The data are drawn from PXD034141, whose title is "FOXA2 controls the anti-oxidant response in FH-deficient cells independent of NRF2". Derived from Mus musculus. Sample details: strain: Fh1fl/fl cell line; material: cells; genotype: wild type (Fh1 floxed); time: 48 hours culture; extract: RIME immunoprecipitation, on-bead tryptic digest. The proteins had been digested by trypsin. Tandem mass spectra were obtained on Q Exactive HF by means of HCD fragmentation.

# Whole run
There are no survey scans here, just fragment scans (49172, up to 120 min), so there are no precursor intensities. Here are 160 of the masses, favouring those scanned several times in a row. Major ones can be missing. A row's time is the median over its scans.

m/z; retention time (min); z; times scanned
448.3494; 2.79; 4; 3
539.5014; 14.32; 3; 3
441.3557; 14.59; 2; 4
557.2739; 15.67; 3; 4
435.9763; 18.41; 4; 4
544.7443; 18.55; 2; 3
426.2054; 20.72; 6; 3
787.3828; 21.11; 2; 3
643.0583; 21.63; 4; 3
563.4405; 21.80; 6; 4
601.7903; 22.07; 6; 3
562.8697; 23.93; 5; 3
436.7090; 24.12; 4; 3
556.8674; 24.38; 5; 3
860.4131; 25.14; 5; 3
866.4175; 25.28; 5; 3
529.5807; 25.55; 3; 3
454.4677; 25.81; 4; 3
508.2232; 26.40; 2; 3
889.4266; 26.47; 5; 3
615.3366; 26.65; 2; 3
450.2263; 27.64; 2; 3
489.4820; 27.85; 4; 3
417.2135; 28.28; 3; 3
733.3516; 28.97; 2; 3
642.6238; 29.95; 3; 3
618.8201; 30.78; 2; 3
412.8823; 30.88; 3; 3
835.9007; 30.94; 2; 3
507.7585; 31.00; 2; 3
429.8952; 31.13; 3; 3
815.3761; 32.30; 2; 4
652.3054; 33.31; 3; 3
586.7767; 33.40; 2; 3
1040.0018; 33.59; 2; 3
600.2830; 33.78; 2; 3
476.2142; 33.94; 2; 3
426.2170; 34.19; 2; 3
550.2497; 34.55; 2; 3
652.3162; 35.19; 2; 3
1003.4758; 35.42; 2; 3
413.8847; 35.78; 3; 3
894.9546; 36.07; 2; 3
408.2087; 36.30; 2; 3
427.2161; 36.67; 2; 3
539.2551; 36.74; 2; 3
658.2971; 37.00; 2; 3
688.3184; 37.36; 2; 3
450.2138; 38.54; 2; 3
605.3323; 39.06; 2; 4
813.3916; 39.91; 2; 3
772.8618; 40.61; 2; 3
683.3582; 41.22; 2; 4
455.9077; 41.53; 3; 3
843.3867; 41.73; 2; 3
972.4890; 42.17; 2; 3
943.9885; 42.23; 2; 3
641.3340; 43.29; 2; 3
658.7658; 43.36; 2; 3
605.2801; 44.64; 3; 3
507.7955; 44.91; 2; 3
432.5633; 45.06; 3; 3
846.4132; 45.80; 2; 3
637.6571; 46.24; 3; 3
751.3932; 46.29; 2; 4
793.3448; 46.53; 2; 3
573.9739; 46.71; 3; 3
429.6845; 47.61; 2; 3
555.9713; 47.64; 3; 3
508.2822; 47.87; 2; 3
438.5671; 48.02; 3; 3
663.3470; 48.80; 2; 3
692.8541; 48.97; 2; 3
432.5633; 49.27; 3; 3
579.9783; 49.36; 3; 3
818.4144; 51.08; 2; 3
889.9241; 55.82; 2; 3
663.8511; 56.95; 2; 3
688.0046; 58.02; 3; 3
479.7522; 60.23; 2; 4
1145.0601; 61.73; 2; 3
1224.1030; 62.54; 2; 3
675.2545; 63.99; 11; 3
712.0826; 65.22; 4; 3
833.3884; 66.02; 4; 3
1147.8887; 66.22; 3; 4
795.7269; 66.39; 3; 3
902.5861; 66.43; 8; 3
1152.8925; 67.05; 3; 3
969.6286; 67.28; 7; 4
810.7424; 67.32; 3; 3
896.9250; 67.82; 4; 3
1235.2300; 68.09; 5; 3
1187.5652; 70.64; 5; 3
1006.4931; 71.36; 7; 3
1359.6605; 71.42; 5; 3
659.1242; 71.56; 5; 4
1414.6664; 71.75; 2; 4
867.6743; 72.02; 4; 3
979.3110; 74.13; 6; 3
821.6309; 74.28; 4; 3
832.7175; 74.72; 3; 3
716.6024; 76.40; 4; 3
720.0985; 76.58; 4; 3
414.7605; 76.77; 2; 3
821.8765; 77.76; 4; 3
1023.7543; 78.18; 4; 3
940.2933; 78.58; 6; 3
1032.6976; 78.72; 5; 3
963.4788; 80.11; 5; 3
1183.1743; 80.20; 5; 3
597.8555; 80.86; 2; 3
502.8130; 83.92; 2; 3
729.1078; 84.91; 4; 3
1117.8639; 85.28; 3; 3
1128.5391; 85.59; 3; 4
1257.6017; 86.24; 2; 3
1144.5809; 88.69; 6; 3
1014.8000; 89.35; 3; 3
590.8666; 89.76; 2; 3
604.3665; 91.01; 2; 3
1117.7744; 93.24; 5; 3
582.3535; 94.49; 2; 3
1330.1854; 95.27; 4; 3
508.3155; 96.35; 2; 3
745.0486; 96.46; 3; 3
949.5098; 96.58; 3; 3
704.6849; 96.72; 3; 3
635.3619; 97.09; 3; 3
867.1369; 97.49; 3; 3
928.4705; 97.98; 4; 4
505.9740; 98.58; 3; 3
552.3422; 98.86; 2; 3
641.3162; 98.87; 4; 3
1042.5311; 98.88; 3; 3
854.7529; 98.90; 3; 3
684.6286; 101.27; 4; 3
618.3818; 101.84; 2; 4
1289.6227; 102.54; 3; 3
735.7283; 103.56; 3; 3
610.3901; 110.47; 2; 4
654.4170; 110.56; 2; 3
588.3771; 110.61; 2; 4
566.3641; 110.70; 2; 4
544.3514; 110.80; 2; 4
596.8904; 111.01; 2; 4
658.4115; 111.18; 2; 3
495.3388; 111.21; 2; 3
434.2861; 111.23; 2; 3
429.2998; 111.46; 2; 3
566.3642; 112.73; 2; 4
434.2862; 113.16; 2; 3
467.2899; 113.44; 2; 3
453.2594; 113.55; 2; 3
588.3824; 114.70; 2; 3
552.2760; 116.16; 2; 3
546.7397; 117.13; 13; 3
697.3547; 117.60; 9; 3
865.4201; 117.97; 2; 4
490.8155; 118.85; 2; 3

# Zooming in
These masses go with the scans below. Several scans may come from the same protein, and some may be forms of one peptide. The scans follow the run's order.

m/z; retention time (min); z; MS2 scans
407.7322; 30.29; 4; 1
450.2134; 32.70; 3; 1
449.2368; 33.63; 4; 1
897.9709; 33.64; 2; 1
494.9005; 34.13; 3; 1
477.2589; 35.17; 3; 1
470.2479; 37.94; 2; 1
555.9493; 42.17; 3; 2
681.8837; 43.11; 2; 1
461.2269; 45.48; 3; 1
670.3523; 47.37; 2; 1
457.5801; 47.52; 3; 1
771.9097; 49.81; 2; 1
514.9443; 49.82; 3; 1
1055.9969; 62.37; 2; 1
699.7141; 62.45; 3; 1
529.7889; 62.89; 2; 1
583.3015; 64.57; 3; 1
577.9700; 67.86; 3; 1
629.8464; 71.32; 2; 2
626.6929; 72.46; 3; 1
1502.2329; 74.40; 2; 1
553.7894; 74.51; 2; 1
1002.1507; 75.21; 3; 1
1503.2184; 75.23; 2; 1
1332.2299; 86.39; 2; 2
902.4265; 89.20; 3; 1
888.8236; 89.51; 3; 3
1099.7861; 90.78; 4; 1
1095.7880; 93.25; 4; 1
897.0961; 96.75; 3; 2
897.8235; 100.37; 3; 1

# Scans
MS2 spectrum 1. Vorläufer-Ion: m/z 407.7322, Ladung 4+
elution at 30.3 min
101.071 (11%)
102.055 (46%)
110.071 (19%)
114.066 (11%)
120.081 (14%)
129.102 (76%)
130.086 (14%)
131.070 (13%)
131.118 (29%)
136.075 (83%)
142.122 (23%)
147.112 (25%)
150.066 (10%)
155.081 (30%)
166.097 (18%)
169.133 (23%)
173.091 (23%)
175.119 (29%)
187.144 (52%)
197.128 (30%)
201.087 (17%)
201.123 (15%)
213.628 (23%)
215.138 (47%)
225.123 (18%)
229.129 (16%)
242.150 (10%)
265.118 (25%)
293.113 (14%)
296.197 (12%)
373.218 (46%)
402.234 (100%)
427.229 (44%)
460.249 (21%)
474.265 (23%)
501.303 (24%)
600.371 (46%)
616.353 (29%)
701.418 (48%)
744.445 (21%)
Ranking:
1) LQAEIDTLKNQRAK | 90%
Ions assigned:
- 147.11: y1
- 616.35: y5
- 744.45: y6
- 242.15: b2
- 129.10: y1-H2O
- 130.09: y1-NH3
- 201.12: y2-NH3
- 225.12: b2-NH3
- 101.07: immonium Q
- 102.06: immonium E
Likely interfering peptide: ITVVPSAK, 2+, precursor 407.75. Ions: b2 215.14, y4 402.23, y5 501.30, y6 600.37, y7 701.42

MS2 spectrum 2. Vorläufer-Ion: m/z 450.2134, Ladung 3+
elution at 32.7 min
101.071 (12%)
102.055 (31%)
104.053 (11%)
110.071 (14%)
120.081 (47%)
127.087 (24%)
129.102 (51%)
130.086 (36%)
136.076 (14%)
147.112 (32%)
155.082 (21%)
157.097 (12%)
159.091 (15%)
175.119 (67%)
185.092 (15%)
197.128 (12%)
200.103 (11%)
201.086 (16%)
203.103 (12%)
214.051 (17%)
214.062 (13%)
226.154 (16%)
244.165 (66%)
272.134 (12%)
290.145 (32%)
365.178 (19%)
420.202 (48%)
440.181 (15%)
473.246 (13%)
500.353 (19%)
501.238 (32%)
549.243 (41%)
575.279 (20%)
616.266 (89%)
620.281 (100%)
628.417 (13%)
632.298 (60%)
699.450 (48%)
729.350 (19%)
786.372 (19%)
Ranking:
1) N[Deamidated]TRNEIAEMNR | 50%
2) NTRN[Deamidated]EIAEMNR | 50%
Localization is not certain.
Ions assigned, assuming the first:
- 175.12: y1
- 420.20: y3
- 549.24: y4
- 620.28: y5
- 616.27: b5
- 729.35: b6
- 365.18: b6²⁺
- 272.13: y2-NH3
- 501.24: internal TRNE
- 102.06: immonium E
- 104.05: immonium M

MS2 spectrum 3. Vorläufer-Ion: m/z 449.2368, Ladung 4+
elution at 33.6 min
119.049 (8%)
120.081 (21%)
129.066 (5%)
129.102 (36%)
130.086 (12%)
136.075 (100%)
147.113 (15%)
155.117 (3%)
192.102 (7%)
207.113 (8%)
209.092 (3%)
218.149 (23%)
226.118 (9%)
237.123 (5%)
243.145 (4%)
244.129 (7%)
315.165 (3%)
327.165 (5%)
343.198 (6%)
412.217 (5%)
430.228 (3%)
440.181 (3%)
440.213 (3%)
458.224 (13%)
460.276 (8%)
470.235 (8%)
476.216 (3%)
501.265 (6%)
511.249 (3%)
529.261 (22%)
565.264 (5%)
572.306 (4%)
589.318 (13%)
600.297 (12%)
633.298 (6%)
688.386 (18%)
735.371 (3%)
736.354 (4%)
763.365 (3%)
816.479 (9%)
Ranking:
1) KDVDAAYTNKVELEAK | 99%
Ions assigned:
- 147.11: y1
- 218.15: y2
- 460.28: y4
- 589.32: y5
- 688.39: y6
- 816.48: y7
- 244.13: b2
- 343.20: b3
- 458.22: b4
- 529.26: b5
- 600.30: b6
- 763.37: b7
- 129.10: y1-H2O
- 130.09: y1-NH3
- 226.12: b2-H2O
- 440.21: b4-H2O
- 511.25: b5-H2O
- 430.23: a4
- 501.27: a5
- 572.31: a6
- 735.37: a7
- 243.15: internal NK
- 136.08: immonium Y

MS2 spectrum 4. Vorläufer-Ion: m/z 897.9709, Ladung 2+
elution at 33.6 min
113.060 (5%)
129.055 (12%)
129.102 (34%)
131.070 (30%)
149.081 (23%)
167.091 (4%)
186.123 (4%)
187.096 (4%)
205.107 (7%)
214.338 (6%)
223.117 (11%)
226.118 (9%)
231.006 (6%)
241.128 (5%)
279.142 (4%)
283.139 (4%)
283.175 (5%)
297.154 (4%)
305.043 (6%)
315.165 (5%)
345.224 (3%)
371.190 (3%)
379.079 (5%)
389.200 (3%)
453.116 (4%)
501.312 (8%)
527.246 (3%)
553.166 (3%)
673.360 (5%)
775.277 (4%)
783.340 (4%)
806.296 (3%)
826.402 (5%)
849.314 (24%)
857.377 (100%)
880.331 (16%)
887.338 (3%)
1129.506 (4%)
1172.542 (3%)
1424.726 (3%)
Ranking:
1) KDVDAAYTNKVELEAK as its M+1 isotope | 55%
2) other | 45%
Ions assigned:
- 129.10: y1-H2O
- 226.12: b2-H2O

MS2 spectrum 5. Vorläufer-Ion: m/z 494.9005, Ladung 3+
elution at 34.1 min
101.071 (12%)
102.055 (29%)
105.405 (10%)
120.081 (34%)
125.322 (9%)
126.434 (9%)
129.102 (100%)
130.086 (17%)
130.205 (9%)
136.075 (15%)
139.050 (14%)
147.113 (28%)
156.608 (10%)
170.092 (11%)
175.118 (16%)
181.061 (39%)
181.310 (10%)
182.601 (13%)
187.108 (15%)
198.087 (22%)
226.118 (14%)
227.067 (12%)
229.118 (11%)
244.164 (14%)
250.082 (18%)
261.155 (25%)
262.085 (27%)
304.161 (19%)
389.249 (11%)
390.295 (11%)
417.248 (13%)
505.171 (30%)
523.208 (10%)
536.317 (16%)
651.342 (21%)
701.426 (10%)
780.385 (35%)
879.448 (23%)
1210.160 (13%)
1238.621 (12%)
Ranking:
1) NM[Oxidation]QDVVEDFKNK | 99%
Ions assigned:
- 147.11: y1
- 261.16: y2
- 389.25: y3
- 536.32: y4
- 651.34: y5
- 780.39: y6
- 879.45: y7
- 262.09: b2
- 505.17: b4
- 129.10: y1-H2O
- 130.09: y1-NH3
- 198.09: b2-CH4SO
- 101.07: immonium Q
- 102.06: immonium E
- 120.08: immonium F

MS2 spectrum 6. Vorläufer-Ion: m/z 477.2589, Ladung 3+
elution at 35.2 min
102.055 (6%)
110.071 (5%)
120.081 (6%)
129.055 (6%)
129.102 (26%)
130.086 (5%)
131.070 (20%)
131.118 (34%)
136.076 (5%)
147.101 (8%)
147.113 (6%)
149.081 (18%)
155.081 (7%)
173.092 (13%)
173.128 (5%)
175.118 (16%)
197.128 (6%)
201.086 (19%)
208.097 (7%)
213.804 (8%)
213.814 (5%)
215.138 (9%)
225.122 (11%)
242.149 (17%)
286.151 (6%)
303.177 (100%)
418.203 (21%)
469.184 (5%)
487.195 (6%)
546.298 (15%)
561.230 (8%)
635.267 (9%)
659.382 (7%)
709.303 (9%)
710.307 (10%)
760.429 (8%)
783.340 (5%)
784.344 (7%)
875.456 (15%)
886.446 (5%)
Compared with scan 1, this peptide measures about 198.14 Da lighter. Shared peaks include scan 1's b2. Moved by the same mass: scan 1's y5 to 418.20 (y3 here), y6 to 546.30 (y4 here).
Ranking:
1) LQAEIDTLKN[Deamidated]QR | 98%
Ions assigned:
- 175.12: y1
- 303.18: y2
- 418.20: y3
- 546.30: y4
- 659.38: y5
- 760.43: y6
- 875.46: y7
- 242.15: b2
- 286.15: y2-NH3
- 225.12: b2-NH3
- 173.09: internal AE-CO
- 197.13: internal TL-H2O
- 201.09: internal AE
- 215.14: internal TL
- 102.06: immonium E

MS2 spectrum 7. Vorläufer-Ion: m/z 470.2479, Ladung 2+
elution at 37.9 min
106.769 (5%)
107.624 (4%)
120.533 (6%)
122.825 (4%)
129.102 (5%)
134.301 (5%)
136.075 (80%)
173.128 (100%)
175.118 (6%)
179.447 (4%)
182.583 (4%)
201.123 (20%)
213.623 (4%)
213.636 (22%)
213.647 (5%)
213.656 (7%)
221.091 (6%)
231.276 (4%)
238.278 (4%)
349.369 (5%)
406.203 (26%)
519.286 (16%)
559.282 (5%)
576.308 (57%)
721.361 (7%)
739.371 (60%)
Ranking:
1) SLYGLGSSR | 99%
Ions assigned:
- 175.12: y1
- 406.20: y4
- 519.29: y5
- 576.31: y6
- 739.37: y7
- 201.12: b2
- 559.28: y6-NH3
- 721.36: y7-H2O
- 173.13: a2
- 221.09: internal YG
- 136.08: immonium Y

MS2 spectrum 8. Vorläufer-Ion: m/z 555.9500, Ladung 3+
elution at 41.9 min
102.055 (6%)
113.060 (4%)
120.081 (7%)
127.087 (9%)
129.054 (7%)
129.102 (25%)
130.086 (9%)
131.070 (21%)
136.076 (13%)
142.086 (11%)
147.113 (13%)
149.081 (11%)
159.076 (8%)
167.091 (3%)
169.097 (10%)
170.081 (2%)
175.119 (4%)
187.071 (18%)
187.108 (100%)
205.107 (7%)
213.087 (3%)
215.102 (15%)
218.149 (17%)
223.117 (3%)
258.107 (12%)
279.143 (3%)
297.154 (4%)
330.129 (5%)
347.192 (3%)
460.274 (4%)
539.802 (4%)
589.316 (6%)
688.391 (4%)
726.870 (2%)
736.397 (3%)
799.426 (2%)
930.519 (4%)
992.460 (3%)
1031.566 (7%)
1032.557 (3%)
Compared with scan 3, the neutral mass is about 128.09 Da lighter. Recurring here: scan 3's y1, y2, y4, y5 and y6. Shifted by that mass: that scan's b3 to 215.10 (b2 here), b4 to 330.13 (b3 here).
Ranking:
1) DVDAAYTNKVELEAK | 99%
Ions assigned:
- 147.11: y1
- 218.15: y2
- 347.19: y3
- 460.27: y4
- 589.32: y5
- 688.39: y6
- 930.52: y8
- 1031.57: y9
- 215.10: b2
- 330.13: b3
- 129.10: y1-H2O
- 130.09: y1-NH3
- 187.11: a2
- 159.08: internal DA-CO
- 187.07: internal DA
- 258.11: internal DAA
- 102.06: immonium E
- 136.08: immonium Y

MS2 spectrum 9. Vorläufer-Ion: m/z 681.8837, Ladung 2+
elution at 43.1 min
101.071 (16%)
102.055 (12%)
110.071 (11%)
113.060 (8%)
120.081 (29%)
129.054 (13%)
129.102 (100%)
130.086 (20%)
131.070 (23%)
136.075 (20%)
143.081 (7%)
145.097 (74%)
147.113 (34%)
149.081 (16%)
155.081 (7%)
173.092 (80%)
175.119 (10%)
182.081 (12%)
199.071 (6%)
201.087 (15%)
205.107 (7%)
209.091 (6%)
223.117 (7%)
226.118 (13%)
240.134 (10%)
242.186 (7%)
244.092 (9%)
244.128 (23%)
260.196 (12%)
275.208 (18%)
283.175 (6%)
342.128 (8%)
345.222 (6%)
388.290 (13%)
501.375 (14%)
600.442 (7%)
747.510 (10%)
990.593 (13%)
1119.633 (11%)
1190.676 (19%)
Ranking:
1) TAAENEFVLLKK | 99%
Ions assigned:
- 147.11: y1
- 275.21: y2
- 388.29: y3
- 501.38: y4
- 600.44: y5
- 747.51: y6
- 990.59: y8
- 1119.63: y9
- 1190.68: y10
- 173.09: b2
- 244.13: b3
- 129.10: y1-H2O
- 130.09: y1-NH3
- 155.08: b2-H2O
- 226.12: b3-H2O
- 145.10: a2
- 143.08: internal AA
- 201.09: internal AE
- 242.19: internal LK
- 244.09: internal EN
- 102.06: immonium E
- 120.08: immonium F

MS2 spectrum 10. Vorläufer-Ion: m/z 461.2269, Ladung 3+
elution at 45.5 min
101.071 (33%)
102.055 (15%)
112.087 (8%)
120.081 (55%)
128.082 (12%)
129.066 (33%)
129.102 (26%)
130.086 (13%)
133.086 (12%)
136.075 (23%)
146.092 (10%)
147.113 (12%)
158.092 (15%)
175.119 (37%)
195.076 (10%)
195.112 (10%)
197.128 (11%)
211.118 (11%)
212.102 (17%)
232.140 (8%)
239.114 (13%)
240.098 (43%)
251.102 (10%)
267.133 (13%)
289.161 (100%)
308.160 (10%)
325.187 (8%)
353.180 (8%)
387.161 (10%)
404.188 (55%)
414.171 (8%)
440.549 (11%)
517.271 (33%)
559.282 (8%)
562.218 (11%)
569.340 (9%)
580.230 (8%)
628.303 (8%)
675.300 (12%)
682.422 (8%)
Ranking: unknown

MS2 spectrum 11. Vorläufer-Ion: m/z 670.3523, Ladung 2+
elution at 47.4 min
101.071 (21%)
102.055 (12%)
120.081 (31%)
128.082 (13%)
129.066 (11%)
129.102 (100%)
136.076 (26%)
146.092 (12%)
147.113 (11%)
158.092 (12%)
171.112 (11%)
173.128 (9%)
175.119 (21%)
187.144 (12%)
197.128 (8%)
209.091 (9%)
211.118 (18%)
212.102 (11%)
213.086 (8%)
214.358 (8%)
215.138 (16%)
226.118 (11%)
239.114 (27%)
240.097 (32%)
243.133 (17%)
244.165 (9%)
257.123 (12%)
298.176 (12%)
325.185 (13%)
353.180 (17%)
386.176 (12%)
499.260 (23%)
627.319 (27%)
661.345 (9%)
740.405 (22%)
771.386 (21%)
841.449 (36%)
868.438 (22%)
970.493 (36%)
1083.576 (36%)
Ranking:
1) QQLETLQLD[Dehydrated]GGR | 85%
2) other | 15%
Ions assigned:
- 175.12: y1
- 386.18: y4
- 627.32: y6
- 740.41: y7
- 970.49: y9
- 1083.58: y10
- 257.12: b2
- 841.45: b7
- 158.09: y1-NH3
- 239.11: b2-H2O
- 240.10: b2-NH3
- 353.18: b3-NH3
- 101.07: a1
- 661.35: p-H2O²⁺
- 187.14: internal TL-CO
- 197.13: internal TL-H2O
- 215.14: internal TL
- 243.13: internal LE
- 102.06: immonium E

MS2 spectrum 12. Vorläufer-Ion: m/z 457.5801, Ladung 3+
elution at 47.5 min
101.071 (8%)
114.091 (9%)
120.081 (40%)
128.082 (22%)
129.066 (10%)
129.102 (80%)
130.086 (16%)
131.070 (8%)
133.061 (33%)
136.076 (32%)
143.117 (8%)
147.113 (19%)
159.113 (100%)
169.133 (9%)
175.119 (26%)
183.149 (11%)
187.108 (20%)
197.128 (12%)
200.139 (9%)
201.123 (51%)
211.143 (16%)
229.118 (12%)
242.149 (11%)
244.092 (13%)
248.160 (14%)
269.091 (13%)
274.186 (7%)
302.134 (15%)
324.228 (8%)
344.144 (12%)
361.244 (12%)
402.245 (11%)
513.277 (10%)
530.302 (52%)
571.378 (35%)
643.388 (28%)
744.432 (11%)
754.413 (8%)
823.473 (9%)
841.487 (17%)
Ranking:
1) SVDIDPTIQQVR | 99%
Ions assigned:
- 175.12: y1
- 274.19: y2
- 402.25: y3
- 530.30: y4
- 643.39: y5
- 744.43: y6
- 841.49: y7
- 187.11: b2
- 302.13: b3
- 513.28: y4-NH3
- 823.47: y7-H2O
- 159.11: a2
- 344.14: internal DID
- 101.07: immonium Q

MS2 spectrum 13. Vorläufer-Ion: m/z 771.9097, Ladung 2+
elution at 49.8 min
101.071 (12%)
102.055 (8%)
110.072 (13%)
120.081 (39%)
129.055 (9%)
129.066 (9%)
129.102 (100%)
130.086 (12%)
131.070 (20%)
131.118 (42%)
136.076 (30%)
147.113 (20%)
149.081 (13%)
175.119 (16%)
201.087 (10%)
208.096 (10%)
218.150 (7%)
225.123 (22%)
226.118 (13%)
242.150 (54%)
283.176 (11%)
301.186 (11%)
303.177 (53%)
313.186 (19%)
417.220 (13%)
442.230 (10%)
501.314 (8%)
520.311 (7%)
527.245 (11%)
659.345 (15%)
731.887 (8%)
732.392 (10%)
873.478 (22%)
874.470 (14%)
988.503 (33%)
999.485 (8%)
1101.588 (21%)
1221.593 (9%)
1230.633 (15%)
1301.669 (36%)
Against scan 6, the neutral mass is about 113.05 Da heavier. Shared peaks include scan 6's b2, y1 and y2. Moved by the same mass: that scan's y4 to 659.35, y6 to 873.48, y7 to 988.50.
Ranking:
1) LQAEIDTLK[Glutaryl]NQR | 90%
Ions assigned:
- 175.12: y1
- 303.18: y2
- 417.22: y3
- 659.35: y4
- 873.48: y6
- 988.50: y7
- 1101.59: y8
- 1230.63: y9
- 1301.67: y10
- 242.15: b2
- 313.19: b3
- 442.23: b4
- 225.12: b2-NH3
- 201.09: internal AE
- 101.07: immonium Q
- 102.06: immonium E

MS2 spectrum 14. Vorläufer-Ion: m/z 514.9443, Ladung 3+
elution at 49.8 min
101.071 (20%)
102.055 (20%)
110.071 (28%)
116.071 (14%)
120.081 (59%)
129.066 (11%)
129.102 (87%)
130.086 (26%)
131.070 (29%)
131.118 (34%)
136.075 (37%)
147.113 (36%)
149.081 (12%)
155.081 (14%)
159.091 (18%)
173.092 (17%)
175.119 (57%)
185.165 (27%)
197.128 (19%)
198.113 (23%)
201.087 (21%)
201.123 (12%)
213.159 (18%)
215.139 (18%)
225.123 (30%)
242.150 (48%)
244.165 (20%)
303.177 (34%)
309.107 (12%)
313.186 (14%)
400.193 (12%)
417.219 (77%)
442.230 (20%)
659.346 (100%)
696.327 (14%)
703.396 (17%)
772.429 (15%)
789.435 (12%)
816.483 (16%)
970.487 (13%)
Same neutral mass as scan 13, in a different charge state and at about the same time. A modification may sit on another residue here, which would move the fragments between the two sites. Shared peaks include that scan's b2, b3, b4, y1, y2 and y3.
Ranking:
1) LQAEIDTLK[GG]NQR | 90%
Ions assigned:
- 175.12: y1
- 303.18: y2
- 417.22: y3
- 242.15: b2
- 313.19: b3
- 442.23: b4
- 400.19: y3-NH3
- 225.12: b2-NH3
- 101.07: immonium Q
- 102.06: immonium E

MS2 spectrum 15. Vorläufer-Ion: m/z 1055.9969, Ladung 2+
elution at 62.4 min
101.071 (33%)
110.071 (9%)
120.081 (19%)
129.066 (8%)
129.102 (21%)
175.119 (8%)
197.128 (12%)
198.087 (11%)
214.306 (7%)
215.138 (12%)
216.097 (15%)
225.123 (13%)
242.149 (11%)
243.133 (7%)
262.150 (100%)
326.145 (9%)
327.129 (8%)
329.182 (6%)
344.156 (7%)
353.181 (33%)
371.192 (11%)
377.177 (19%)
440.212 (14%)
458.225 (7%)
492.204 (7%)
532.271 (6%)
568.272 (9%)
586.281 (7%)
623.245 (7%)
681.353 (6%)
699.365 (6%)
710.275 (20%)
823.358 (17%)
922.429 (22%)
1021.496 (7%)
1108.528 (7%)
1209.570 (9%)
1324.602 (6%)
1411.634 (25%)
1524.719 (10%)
Ranking:
1) ELQSQISDTSVVLSMDN[Deamidated]SR as its M+1 isotope | 90%
Ions assigned:
- 175.12: y1
- 262.15: y2
- 377.18: y3
- 492.20: y4
- 623.25: y5
- 710.28: y6
- 823.36: y7
- 922.43: y8
- 1021.50: y9
- 1108.53: y10
- 1209.57: y11
- 1324.60: y12
- 1411.63: y13
- 1524.72: y14
- 243.13: b2
- 371.19: b3
- 458.23: b4
- 586.28: b5
- 699.37: b6
- 225.12: b2-H2O
- 353.18: b3-H2O
- 440.21: b4-H2O
- 568.27: b5-H2O
- 681.35: b6-H2O
- 215.14: a2
- 198.09: internal QS-H2O
- 216.10: internal QS
- 242.15: internal LQ
- 326.15: internal QSQ-H2O
- 329.18: internal LQS
- 344.16: internal QSQ
- 101.07: immonium Q

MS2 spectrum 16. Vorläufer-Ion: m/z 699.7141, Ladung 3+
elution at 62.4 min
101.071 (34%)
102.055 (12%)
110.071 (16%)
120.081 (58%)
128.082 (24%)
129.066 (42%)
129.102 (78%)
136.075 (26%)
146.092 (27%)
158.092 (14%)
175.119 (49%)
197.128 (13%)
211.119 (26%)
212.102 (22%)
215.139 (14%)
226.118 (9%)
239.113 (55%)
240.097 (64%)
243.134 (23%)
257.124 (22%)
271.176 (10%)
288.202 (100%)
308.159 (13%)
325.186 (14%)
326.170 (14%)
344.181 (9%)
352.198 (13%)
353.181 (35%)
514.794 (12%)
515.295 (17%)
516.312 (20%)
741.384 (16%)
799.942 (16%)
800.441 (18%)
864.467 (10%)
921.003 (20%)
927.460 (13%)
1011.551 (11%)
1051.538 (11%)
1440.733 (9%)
Ranking:
1) QQLETLQLDGGRLEVELR | 90%
Ions assigned:
- 175.12: y1
- 288.20: y2
- 516.31: y4
- 514.79: y9²⁺
- 799.94: y14²⁺
- 864.47: y15²⁺
- 921.00: y16²⁺
- 257.12: b2
- 158.09: y1-NH3
- 271.18: y2-NH3
- 1011.55: y9-NH3
- 239.11: b2-H2O
- 240.10: b2-NH3
- 352.20: b3-H2O
- 353.18: b3-NH3
- 1051.54: b9-H2O
- 101.07: a1
- 197.13: internal TL-H2O
- 215.14: internal TL
- 243.13: internal LE
- 326.17: internal LET-H2O
- 344.18: internal LET
- 102.06: immonium E
- 800.44: y14²⁺ isotope

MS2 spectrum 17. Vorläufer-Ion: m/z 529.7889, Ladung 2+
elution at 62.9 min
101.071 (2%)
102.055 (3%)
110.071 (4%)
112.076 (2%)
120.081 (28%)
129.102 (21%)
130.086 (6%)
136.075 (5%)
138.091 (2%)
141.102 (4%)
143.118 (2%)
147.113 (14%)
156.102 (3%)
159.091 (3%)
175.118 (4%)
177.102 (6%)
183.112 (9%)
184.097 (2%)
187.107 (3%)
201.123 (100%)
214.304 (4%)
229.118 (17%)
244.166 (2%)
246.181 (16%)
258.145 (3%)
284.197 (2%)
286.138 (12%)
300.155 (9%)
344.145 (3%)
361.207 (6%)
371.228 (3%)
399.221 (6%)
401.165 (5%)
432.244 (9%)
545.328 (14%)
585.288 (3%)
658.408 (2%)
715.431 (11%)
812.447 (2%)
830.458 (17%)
Ranking:
1) DLDGIIADVK | 99%
Ions assigned:
- 147.11: y1
- 246.18: y2
- 361.21: y3
- 432.24: y4
- 545.33: y5
- 658.41: y6
- 715.43: y7
- 830.46: y8
- 229.12: b2
- 344.15: b3
- 401.17: b4
- 129.10: y1-H2O
- 130.09: y1-NH3
- 812.45: y8-H2O
- 201.12: a2
- 284.20: internal GII
- 286.14: internal LDG
- 300.16: internal IAD
- 399.22: internal LDGI

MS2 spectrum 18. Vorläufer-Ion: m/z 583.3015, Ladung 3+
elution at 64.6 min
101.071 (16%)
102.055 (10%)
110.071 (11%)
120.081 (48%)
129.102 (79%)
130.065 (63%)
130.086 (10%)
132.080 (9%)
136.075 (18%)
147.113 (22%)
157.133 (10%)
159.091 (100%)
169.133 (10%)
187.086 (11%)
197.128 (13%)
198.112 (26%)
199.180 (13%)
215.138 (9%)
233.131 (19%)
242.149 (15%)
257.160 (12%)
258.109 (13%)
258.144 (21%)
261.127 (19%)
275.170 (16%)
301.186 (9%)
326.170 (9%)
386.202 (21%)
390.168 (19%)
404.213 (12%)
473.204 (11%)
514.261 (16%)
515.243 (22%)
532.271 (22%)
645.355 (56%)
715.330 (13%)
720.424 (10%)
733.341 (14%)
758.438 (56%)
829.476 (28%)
Ranking:
1) M[Oxidation]LETK[Glutaryl]WALLQEQK | 90%
Ions assigned:
- 147.11: y1
- 275.17: y2
- 404.21: y3
- 532.27: y4
- 645.36: y5
- 758.44: y6
- 829.48: y7
- 261.13: b2
- 390.17: b3
- 733.34: b5
- 129.10: y1-H2O
- 130.09: y1-NH3
- 257.16: y2-H2O
- 258.14: y2-NH3
- 386.20: y3-H2O
- 514.26: y4-H2O
- 515.24: y4-NH3
- 197.13: b2-CH4SO
- 326.17: b3-CH4SO
- 473.20: b4-H2O
- 715.33: b5-H2O
- 233.13: a2
- 242.15: internal LQ
- 258.11: internal QE
- 101.07: immonium Q
- 102.06: immonium E
- 159.09: immonium W

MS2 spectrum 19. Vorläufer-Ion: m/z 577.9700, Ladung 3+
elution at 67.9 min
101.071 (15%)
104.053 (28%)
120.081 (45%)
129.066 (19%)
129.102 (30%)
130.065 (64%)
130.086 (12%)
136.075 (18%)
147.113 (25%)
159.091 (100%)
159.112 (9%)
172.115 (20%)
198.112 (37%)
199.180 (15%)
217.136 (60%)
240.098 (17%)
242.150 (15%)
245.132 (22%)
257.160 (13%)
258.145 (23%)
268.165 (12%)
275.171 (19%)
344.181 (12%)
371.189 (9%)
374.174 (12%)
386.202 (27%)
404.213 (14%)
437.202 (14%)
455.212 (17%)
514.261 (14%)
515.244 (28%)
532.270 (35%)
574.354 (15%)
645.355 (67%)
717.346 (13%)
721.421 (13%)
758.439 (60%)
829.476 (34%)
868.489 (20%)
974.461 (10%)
Relative to scan 18, this peptide measures about 15.99 Da lighter. Shared peaks include that scan's y1, y2, y3, y4, y5, y6 and y7. Shifted by that mass: scan 18's b2 to 245.13, b3 to 374.17, b5 to 717.35.
Ranking:
1) MLETK[Glutaryl]WALLQEQK | 90%
Ions assigned:
- 147.11: y1
- 275.17: y2
- 404.21: y3
- 532.27: y4
- 645.36: y5
- 758.44: y6
- 829.48: y7
- 245.13: b2
- 374.17: b3
- 717.35: b5
- 974.46: b7
- 129.10: y1-H2O
- 130.09: y1-NH3
- 257.16: y2-H2O
- 258.15: y2-NH3
- 386.20: y3-H2O
- 514.26: y4-H2O
- 515.24: y4-NH3
- 217.14: a2
- 242.15: internal LQ
- 344.18: internal TK[Glutaryl]
- 371.19: internal LQE
- 101.07: immonium Q
- 104.05: immonium M
- 159.09: immonium W

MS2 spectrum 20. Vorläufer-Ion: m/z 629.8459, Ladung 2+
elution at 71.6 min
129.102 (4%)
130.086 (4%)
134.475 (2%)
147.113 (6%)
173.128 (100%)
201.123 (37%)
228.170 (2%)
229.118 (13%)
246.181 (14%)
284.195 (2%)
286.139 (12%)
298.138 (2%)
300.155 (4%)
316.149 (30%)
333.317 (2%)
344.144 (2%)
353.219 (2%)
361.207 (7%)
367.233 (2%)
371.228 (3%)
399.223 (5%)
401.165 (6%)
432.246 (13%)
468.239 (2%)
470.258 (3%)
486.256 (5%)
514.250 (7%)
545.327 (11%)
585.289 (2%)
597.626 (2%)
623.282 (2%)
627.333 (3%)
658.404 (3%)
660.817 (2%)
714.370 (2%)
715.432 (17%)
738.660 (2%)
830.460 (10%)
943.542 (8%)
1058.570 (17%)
Compared with scan 17, the neutral mass is about 200.11 Da heavier. Recurring here: scan 17's y1, y2, y3, y4, y5, y7 and y8.
Ranking:
1) SLDLDGIIADVK | 99%
Ions assigned:
- 147.11: y1
- 246.18: y2
- 361.21: y3
- 432.25: y4
- 545.33: y5
- 715.43: y7
- 830.46: y8
- 943.54: y9
- 1058.57: y10
- 201.12: b2
- 316.15: b3
- 714.37: b7
- 129.10: y1-H2O
- 130.09: y1-NH3
- 228.17: y2-H2O
- 298.14: b3-H2O
- 173.13: a2
- 229.12: internal LD
- 284.20: internal GII
- 286.14: internal LDG
- 300.16: internal IAD
- 344.14: internal DLD
- 399.22: internal LDGI
- 401.17: internal DLDG

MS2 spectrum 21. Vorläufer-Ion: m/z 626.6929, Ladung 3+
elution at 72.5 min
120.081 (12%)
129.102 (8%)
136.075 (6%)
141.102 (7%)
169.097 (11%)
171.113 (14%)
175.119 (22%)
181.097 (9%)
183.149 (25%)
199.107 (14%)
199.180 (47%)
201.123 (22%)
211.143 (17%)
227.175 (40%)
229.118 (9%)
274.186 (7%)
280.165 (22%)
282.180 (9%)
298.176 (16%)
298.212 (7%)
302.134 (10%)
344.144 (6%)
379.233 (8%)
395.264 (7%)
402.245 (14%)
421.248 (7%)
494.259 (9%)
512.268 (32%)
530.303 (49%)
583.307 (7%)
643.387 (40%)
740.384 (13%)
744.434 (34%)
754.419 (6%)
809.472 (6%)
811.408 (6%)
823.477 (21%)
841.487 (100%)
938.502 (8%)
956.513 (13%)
Relative to scan 12, the neutral mass is about 507.34 Da heavier. Recurring here: scan 12's y1, y2, y3, y4, y5, y6 and y7. Moved by the same mass: that scan's b3 to 809.47 (b8 here).
Ranking:
1) LLAPLSVDIDPTIQQVR | 99%
Ions assigned:
- 175.12: y1
- 274.19: y2
- 402.25: y3
- 530.30: y4
- 643.39: y5
- 744.43: y6
- 841.49: y7
- 421.25: y7²⁺
- 956.51: y8
- 227.18: b2
- 298.21: b3
- 395.26: b4
- 809.47: b8
- 823.48: y7-H2O
- 938.50: y8-H2O
- 199.18: a2
- 141.10: internal AP-CO
- 169.10: internal AP
- 171.11: internal PT-CO
- 181.10: internal PT-H2O
- 183.15: internal PL-CO
- 199.11: internal PT
- 201.12: internal LS
- 211.14: internal PL
- 229.12: internal DI
- 280.17: internal PLS-H2O
- 282.18: internal LAP
- 298.18: internal PLS
- 302.13: internal SVD
- 344.14: internal DID
- 512.27: internal PLSVD

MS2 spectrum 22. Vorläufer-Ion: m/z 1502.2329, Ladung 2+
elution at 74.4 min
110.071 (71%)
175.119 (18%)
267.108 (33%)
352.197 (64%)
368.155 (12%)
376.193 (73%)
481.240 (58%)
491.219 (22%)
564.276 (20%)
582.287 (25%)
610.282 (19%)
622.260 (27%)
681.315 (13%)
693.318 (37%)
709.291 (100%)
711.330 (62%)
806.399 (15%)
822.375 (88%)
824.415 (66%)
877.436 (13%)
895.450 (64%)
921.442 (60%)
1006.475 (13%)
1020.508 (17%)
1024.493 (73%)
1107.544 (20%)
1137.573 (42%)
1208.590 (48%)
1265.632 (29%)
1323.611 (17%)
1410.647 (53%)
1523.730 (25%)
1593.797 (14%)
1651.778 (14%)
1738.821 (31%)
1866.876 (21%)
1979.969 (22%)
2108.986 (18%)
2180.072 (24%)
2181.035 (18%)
Ranking:
1) TLHETELAELQSQISDTSVVLSMDNSR | 99%
Ions assigned:
- 175.12: y1
- 376.19: y3
- 491.22: y4
- 622.26: y5
- 709.29: y6
- 822.38: y7
- 921.44: y8
- 1020.51: y9
- 1107.54: y10
- 1208.59: y11
- 1323.61: y12
- 1410.65: y13
- 1523.73: y14
- 1651.78: y15
- 1738.82: y16
- 1866.88: y17
- 1979.97: y18
- 352.20: b3
- 481.24: b4
- 582.29: b5
- 711.33: b6
- 824.42: b7
- 895.45: b8
- 1024.49: b9
- 1137.57: b10
- 1265.63: b11
- 1593.80: b14
- 564.28: b5-H2O
- 693.32: b6-H2O
- 806.40: b7-H2O
- 877.44: b8-H2O
- 1006.48: b9-H2O
- 267.11: internal HE
- 368.16: internal HET
- 110.07: immonium H

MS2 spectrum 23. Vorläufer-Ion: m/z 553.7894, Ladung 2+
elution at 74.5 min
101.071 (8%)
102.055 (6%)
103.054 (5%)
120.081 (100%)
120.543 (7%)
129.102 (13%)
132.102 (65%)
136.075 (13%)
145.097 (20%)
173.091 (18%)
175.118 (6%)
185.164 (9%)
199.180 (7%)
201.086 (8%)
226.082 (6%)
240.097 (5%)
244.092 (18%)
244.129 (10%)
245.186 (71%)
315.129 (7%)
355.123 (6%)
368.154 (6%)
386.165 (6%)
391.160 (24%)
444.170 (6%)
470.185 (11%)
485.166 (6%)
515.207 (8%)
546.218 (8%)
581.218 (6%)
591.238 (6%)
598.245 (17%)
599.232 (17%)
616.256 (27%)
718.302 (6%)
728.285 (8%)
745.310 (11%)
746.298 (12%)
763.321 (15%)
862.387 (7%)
Compared with scan 9, this peptide measures about 256.19 Da lighter. Recurring here: that scan's b2 and b3. Moved by the same mass: that scan's y3 to 132.10 (y1 here), y4 to 245.19 (y2 here).
Ranking:
1) TAAENEFVLL | 99%
Ions assigned:
- 132.10: y1
- 245.19: y2
- 173.09: b2
- 244.13: b3
- 616.26: b6
- 763.32: b7
- 862.39: b8
- 470.19: b5-NH3
- 598.25: b6-H2O
- 599.23: b6-NH3
- 745.31: b7-H2O
- 746.30: b7-NH3
- 145.10: a2
- 201.09: internal AE
- 226.08: internal EN-H2O
- 244.09: internal EN
- 315.13: internal AEN
- 386.17: internal AAEN
- 391.16: internal NEF
- 444.17: internal AENE
- 102.06: immonium E
- 120.08: immonium F

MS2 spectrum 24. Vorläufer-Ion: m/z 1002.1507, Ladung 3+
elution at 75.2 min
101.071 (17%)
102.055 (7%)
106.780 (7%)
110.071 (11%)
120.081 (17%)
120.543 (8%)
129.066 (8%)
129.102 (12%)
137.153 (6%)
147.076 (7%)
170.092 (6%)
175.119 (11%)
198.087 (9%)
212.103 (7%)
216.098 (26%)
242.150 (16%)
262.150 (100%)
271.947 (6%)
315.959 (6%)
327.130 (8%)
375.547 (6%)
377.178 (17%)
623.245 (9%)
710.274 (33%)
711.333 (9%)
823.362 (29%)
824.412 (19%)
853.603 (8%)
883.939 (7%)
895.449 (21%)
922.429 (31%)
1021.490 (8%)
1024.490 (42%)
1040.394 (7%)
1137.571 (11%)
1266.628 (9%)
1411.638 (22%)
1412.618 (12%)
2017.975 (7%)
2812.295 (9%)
Compared with scan 22, this peptide measures about 0.98 Da heavier. Shared peaks include that scan's b6, b7, b8, b9, b10 and y1. Moved by the same mass: that scan's y3 to 377.18, y5 to 623.25, y6 to 710.27, y7 to 823.36, y8 to 922.43.
Ranking:
1) TLHETELAELQSQISDTSVVLSMDN[Deamidated]SR | 99%
Ions assigned:
- 175.12: y1
- 262.15: y2
- 377.18: y3
- 623.25: y5
- 710.27: y6
- 823.36: y7
- 922.43: y8
- 1021.49: y9
- 1411.64: y13
- 711.33: b6
- 824.41: b7
- 895.45: b8
- 1024.49: b9
- 1137.57: b10
- 2812.30: b26-H2O
- 198.09: internal QS-H2O
- 216.10: internal QS
- 242.15: internal LQ
- 101.07: immonium Q
- 102.06: immonium E
- 110.07: immonium H

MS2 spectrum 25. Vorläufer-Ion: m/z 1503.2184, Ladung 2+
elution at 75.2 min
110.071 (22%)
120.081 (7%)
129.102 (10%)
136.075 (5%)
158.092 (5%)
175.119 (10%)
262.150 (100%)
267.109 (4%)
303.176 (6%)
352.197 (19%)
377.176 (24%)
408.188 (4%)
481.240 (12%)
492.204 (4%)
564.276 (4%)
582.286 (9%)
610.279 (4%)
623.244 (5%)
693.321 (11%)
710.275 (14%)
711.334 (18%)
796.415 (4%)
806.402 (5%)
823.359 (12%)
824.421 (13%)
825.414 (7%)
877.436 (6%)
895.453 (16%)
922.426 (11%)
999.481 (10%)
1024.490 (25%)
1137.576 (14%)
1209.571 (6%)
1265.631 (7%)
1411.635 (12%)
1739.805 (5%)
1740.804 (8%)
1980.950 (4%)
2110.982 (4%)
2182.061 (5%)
Ranking:
1) TLHETELAELQSQISDTSVVLSMDN[Deamidated]SR as its M+1 isotope | 90%
Ions assigned:
- 175.12: y1
- 262.15: y2
- 377.18: y3
- 492.20: y4
- 623.24: y5
- 710.28: y6
- 823.36: y7
- 922.43: y8
- 1209.57: y11
- 1411.64: y13
- 1739.81: y16
- 1980.95: y18
- 352.20: b3
- 481.24: b4
- 582.29: b5
- 711.33: b6
- 895.45: b8
- 1024.49: b9
- 1137.58: b10
- 1265.63: b11
- 158.09: y1-NH3
- 564.28: b5-H2O
- 693.32: b6-H2O
- 806.40: b7-H2O
- 877.44: b8-H2O
- 267.11: internal HE
- 110.07: immonium H
- 1740.80: y16 isotope

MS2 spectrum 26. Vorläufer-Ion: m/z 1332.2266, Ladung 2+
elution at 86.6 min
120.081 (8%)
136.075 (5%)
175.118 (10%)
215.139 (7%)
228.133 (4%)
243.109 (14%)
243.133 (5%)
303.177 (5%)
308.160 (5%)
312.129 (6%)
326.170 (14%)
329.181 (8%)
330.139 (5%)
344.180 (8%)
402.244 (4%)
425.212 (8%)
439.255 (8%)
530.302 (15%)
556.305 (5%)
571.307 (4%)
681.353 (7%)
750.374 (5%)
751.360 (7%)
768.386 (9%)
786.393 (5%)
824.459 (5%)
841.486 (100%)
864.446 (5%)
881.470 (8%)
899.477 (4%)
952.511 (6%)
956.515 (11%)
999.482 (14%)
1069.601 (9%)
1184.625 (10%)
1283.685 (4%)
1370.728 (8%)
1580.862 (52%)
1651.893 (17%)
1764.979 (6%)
Compared with scan 21, the neutral mass is about 785.38 Da heavier. The peaks in common include that scan's y1, y3, y4, y7 and y8.
Ranking:
1) EITINQSLLAPLSVDIDPTIQQVR | 99%
Ions assigned:
- 175.12: y1
- 402.24: y3
- 530.30: y4
- 841.49: y7
- 956.52: y8
- 1069.60: y9
- 1184.63: y10
- 1283.69: y11
- 1370.73: y12
- 1580.86: y14
- 1651.89: y15
- 1764.98: y16
- 243.13: b2
- 344.18: b3
- 571.31: b5
- 786.39: b7
- 899.48: b8
- 824.46: y7-NH3
- 326.17: b3-H2O
- 439.26: b4-H2O
- 681.35: b6-H2O
- 768.39: b7-H2O
- 881.47: b8-H2O
- 215.14: a2
- 228.13: internal IN
- 243.11: internal NQ
- 312.13: internal NQS-H2O
- 329.18: internal TIN
- 330.14: internal NQS

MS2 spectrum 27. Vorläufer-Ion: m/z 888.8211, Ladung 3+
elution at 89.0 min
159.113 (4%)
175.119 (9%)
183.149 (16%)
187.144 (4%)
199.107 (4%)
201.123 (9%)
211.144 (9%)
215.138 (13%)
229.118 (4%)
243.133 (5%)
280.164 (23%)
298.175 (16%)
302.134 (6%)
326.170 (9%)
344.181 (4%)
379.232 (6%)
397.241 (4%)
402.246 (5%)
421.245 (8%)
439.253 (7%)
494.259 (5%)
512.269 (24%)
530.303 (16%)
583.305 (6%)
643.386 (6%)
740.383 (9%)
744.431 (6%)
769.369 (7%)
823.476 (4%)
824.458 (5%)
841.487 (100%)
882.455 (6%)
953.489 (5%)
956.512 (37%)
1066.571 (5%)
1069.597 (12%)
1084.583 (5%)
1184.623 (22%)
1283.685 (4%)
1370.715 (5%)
Against scan 26, this peptide measures about 1.00 Da heavier. Recurring here: scan 26's y3, y4, y7, y8, y9, y10, y11 and y12.
Ranking:
1) EITIN[Deamidated]QSLLAPLSVDIDPTIQQVR | 65%
2) EITINQ[Deamidated]SLLAPLSVDIDPTIQQVR | 30%
Localization is not certain.
Ions assigned, assuming the first:
- 175.12: y1
- 402.25: y3
- 530.30: y4
- 643.39: y5
- 744.43: y6
- 841.49: y7
- 421.25: y7²⁺
- 956.51: y8
- 1069.60: y9
- 1184.62: y10
- 1283.69: y11
- 1370.72: y12
- 243.13: b2
- 344.18: b3
- 1084.58: b10
- 823.48: y7-H2O
- 824.46: y7-NH3
- 326.17: b3-H2O
- 439.25: b4-H2O
- 769.37: b7-H2O
- 882.46: b8-H2O
- 1066.57: b10-H2O
- 215.14: a2
- 183.15: internal PL-CO
- 199.11: internal PT
- 201.12: internal SL
- 211.14: internal PL
- 229.12: internal IN[Deamidated]
- 280.16: internal PLS-H2O
- 298.18: internal PLS
- 302.13: internal SVD
- 397.24: internal PLSV
- 512.27: internal PLSVD

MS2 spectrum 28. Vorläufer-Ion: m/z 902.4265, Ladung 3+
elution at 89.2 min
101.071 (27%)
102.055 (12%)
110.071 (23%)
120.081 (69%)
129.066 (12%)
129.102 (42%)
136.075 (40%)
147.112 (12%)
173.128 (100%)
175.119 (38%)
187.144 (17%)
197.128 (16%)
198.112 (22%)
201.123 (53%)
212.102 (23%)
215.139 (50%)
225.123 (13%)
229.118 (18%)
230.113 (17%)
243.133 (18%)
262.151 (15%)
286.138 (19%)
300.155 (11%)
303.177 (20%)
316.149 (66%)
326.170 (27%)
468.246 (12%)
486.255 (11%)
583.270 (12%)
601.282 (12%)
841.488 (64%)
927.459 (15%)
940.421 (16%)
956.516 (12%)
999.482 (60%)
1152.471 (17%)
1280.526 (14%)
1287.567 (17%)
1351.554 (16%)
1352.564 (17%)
Ranking:
1) SLDLDGIIADVK[Glutaryl]AQYEEM[Oxidation]ANHSR | 35%
2) other | 65%
Ions assigned:
- 175.12: y1
- 262.15: y2
- 1152.47: y9
- 1280.53: y10
- 1351.55: y11
- 201.12: b2
- 316.15: b3
- 601.28: b6
- 1287.57: y11-CH4SO
- 583.27: b6-H2O
- 173.13: a2
- 286.14: internal LDG
- 300.16: internal IAD
- 101.07: immonium Q
- 102.06: immonium E
- 110.07: immonium H
- 136.08: immonium Y
- 1352.56: y11 isotope

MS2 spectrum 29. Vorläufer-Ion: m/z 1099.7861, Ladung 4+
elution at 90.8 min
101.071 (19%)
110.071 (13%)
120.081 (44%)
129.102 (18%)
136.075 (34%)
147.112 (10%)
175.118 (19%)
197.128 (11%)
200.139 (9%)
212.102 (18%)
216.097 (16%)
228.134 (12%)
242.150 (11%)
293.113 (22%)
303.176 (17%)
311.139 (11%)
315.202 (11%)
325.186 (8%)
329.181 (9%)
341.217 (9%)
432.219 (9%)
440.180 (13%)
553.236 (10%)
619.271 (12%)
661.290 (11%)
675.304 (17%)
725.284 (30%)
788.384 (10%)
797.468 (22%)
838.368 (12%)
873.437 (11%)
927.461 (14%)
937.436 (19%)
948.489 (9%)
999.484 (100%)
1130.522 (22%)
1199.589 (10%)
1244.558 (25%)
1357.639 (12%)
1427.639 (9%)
Ranking:
1) ADSLQDEINFLKTLHETELAELQSQISDTSVVLSM[Oxidation]DNSR as its M+3 isotope | 40%
2) ADSLQDEINFLKTLHETELAELQSQ[Deamidated]ISDTSVVLSM[Oxidation]DNSR as its M+2 isotope | 5%
3) ADSLQDEINFLKTLHETELAELQ[Deamidated]SQISDTSVVLSM[Oxidation]DNSR as its M+2 isotope | 5%
4) other | 50%
Deamidation and a 13C precursor both add about 1 Da.
Ions assigned, assuming the first:
- 175.12: y1
- 725.28: y6
- 838.37: y7
- 937.44: y8
- 1199.59: b21²⁺
- 661.29: y6-CH4SO
- 873.44: y8-CH4SO
- 329.18: internal SLQ
- 101.07: immonium Q
- 110.07: immonium H
- 120.08: immonium F

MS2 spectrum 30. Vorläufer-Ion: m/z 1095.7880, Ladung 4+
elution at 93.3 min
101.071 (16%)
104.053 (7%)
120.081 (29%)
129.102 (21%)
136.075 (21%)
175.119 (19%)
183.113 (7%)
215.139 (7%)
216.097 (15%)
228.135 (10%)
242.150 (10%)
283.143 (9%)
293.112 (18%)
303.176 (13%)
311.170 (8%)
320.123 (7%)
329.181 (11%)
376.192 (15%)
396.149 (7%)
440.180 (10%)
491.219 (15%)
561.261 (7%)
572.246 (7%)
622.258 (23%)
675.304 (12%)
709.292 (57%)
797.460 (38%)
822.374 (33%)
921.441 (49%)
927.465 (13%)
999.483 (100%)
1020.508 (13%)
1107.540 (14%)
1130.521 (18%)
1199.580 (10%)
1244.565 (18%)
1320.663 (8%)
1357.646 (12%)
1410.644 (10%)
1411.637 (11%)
Ranking:
1) ADSLQDEINFLKTLHETELAELQSQISDTSVVLSMDNSR as its M+3 isotope | 50%
2) ADSLQDEIN[Deamidated]FLKTLHETELAELQSQISDTSVVLSMDNSR as its M+2 isotope | 15%
3) ADSLQDEINFLKTLHETELAELQ[Deamidated]SQISDTSVVLSMDNSR as its M+2 isotope | 15%
4) ADSLQDEINFLKTLHETELAELQSQ[Deamidated]ISDTSVVLSMDNSR as its M+2 isotope | 5%
5) other | 15%
Deamidation and a 13C precursor both add about 1 Da.
Ions assigned, assuming the first:
- 175.12: y1
- 376.19: y3
- 491.22: y4
- 622.26: y5
- 709.29: y6
- 822.37: y7
- 921.44: y8
- 1020.51: y9
- 1107.54: y10
- 1410.64: y13
- 1199.58: b21²⁺
- 1357.65: b12-NH3
- 215.14: internal TL
- 216.10: internal QS
- 228.14: internal IN
- 242.15: internal LQ
- 311.17: internal SLQ-H2O
- 329.18: internal SLQ
- 101.07: immonium Q
- 104.05: immonium M
- 120.08: immonium F
- 1411.64: y13 isotope

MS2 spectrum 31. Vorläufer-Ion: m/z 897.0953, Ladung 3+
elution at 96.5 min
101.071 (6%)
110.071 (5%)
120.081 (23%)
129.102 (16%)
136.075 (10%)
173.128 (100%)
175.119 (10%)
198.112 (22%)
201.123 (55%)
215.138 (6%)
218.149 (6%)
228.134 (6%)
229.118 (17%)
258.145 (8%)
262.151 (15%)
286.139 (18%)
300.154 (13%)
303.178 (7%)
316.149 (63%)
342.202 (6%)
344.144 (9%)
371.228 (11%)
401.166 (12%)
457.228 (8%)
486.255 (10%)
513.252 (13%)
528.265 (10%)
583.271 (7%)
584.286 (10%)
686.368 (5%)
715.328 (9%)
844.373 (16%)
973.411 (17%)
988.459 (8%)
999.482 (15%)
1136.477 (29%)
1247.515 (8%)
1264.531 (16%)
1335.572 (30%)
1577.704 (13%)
Compared with scan 20, this peptide measures about 1430.59 Da heavier. Recurring here: that scan's b2 and b3. Shifted by that mass: that scan's y1 to 1577.70 (y12 here).
Ranking:
1) SLDLDGIIADVK[Glutaryl]AQYEEMANHSR | 90%
Ions assigned:
- 175.12: y1
- 262.15: y2
- 513.25: y4
- 584.29: y5
- 715.33: y6
- 844.37: y7
- 973.41: y8
- 1136.48: y9
- 1264.53: y10
- 1335.57: y11
- 1577.70: y12
- 988.46: y16²⁺
- 201.12: b2
- 316.15: b3
- 1247.52: y10-NH3
- 583.27: b6-H2O
- 173.13: a2
- 229.12: internal LD
- 286.14: internal LDG
- 300.15: internal IAD
- 342.20: internal VK[Glutaryl]
- 344.14: internal DLD
- 401.17: internal DLDG
- 457.23: internal DVK[Glutaryl]
- 528.27: internal ADVK[Glutaryl]
- 101.07: immonium Q
- 110.07: immonium H
- 136.08: immonium Y

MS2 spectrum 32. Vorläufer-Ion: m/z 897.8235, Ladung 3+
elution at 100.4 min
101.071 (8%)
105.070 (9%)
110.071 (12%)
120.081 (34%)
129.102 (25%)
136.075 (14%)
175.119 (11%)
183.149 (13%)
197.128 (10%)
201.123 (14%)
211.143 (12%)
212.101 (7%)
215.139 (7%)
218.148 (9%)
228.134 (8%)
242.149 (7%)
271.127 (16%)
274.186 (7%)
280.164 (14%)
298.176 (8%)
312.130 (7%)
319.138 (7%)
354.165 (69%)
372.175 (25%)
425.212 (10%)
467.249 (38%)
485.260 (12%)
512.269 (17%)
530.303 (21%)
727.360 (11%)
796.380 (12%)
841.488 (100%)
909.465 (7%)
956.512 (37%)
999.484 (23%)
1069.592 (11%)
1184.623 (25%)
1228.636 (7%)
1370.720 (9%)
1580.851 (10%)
Relative to scan 26, this peptide measures about 28.01 Da heavier. Shared peaks include that scan's y1, y4, y7, y8, y9, y10, y12 and y14.
Ranking:
1) [Formyl]-EITINQSLLAPLSVDIDPTIQQVR | 90%
Ions assigned:
- 175.12: y1
- 274.19: y2
- 530.30: y4
- 841.49: y7
- 956.51: y8
- 1069.59: y9
- 1184.62: y10
- 1370.72: y12
- 1580.85: y14
- 271.13: b2
- 372.18: b3
- 485.26: b4
- 727.36: b6
- 354.17: b3-H2O
- 467.25: b4-H2O
- 796.38: b7-H2O
- 909.47: b8-H2O
- 183.15: internal PL-CO
- 197.13: internal IT-H2O
- 201.12: internal SL
- 211.14: internal PL
- 215.14: internal IT
- 228.13: internal IN
- 242.15: internal IQ
- 280.16: internal PLS-H2O
- 298.18: internal PLS
- 512.27: internal PLSVD
- 101.07: immonium Q

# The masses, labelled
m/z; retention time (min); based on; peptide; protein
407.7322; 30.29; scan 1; LQAEIDTLKNQRAK; Krt7 (or a close relative)
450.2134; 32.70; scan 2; N[Deamidated]TRNEIAEMNR (site uncertain); Krt7 (or a close relative)
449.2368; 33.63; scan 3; KDVDAAYTNKVELEAK; Krt7 (or a close relative)
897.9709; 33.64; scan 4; KDVDAAYTNKVELEAK as its M+1 isotope (uncertain); Krt7 (or a close relative), if the peptide is right
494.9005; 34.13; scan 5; NM[Oxidation]QDVVEDFKNK; Krt7 (or a close relative)
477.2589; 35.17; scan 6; LQAEIDTLKN[Deamidated]QR; Krt7 (or a close relative)
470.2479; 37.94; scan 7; SLYGLGSSR; Krt7 (or a close relative)
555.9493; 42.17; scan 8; DVDAAYTNKVELEAK; Krt7 (or a close relative)
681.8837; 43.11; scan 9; TAAENEFVLLKK; Krt7 (or a close relative)
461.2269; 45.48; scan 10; no label; -
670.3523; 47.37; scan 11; QQLETLQLD[Dehydrated]GGR; Krt7 (or a close relative)
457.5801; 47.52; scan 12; SVDIDPTIQQVR; Krt7 (or a close relative)
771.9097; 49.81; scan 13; LQAEIDTLK[Glutaryl]NQR; Krt7 (or a close relative)
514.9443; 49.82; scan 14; LQAEIDTLK[GG]NQR; Krt7 (or a close relative)
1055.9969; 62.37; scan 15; ELQSQISDTSVVLSMDN[Deamidated]SR as its M+1 isotope; Krt7 (or a close relative)
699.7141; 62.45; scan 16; QQLETLQLDGGRLEVELR; Krt7 (or a close relative)
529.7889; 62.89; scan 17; DLDGIIADVK; Krt7 (or a close relative)
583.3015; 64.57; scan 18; M[Oxidation]LETK[Glutaryl]WALLQEQK; Krt7 (or a close relative)
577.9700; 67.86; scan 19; MLETK[Glutaryl]WALLQEQK; Krt7 (or a close relative)
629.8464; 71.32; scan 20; SLDLDGIIADVK; Krt7 (or a close relative)
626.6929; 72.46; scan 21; LLAPLSVDIDPTIQQVR; Krt7 (or a close relative)
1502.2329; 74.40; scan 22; TLHETELAELQSQISDTSVVLSMDNSR; Krt7 (or a close relative)
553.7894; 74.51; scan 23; TAAENEFVLL; Krt7 (or a close relative)
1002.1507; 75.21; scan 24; TLHETELAELQSQISDTSVVLSMDN[Deamidated]SR; Krt7 (or a close relative)
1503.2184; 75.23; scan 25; TLHETELAELQSQISDTSVVLSMDN[Deamidated]SR as its M+1 isotope; Krt7 (or a close relative)
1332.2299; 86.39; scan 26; EITINQSLLAPLSVDIDPTIQQVR; Krt7 (or a close relative)
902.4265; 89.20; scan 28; SLDLDGIIADVK[Glutaryl]AQYEEM[Oxidation]ANHSR (only a guess); Krt7 (or a close relative), if the peptide is right
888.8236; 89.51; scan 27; EITIN[Deamidated]QSLLAPLSVDIDPTIQQVR (site uncertain); Krt7 (or a close relative)
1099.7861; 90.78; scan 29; ADSLQDEINFLKTLHETELAELQSQISDTSVVLSM[Oxidation]DNSR as its M+3 isotope (only a guess); Krt7 (or a close relative), if the peptide is right
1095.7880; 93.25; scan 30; ADSLQDEINFLKTLHETELAELQSQISDTSVVLSMDNSR as its M+3 isotope (uncertain); Krt7 (or a close relative)
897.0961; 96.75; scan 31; SLDLDGIIADVK[Glutaryl]AQYEEMANHSR; Krt7 (or a close relative)
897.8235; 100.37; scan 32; [Formyl]-EITINQSLLAPLSVDIDPTIQQVR; Krt7 (or a close relative)

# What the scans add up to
- Scans 1, 2, 3, 5, 6, 7, 8, 9, 11, 12, 13, 14, 15, 16, 17, 18, 19, 20, 21, 22, 23, 24, 25, 26, 27, 30, 31 and 32: 21 peptides of Keratin, type II cytoskeletal 7 (Krt7, Q9DCV7). These scans cover residues 32-40, 59-82, 112-124, 144-173, 182-270, 297-307 and 312-325 of its 457 residues. 3 of the peptides could also come from a close relative. Scans 4, 28 and 29 may belong here too.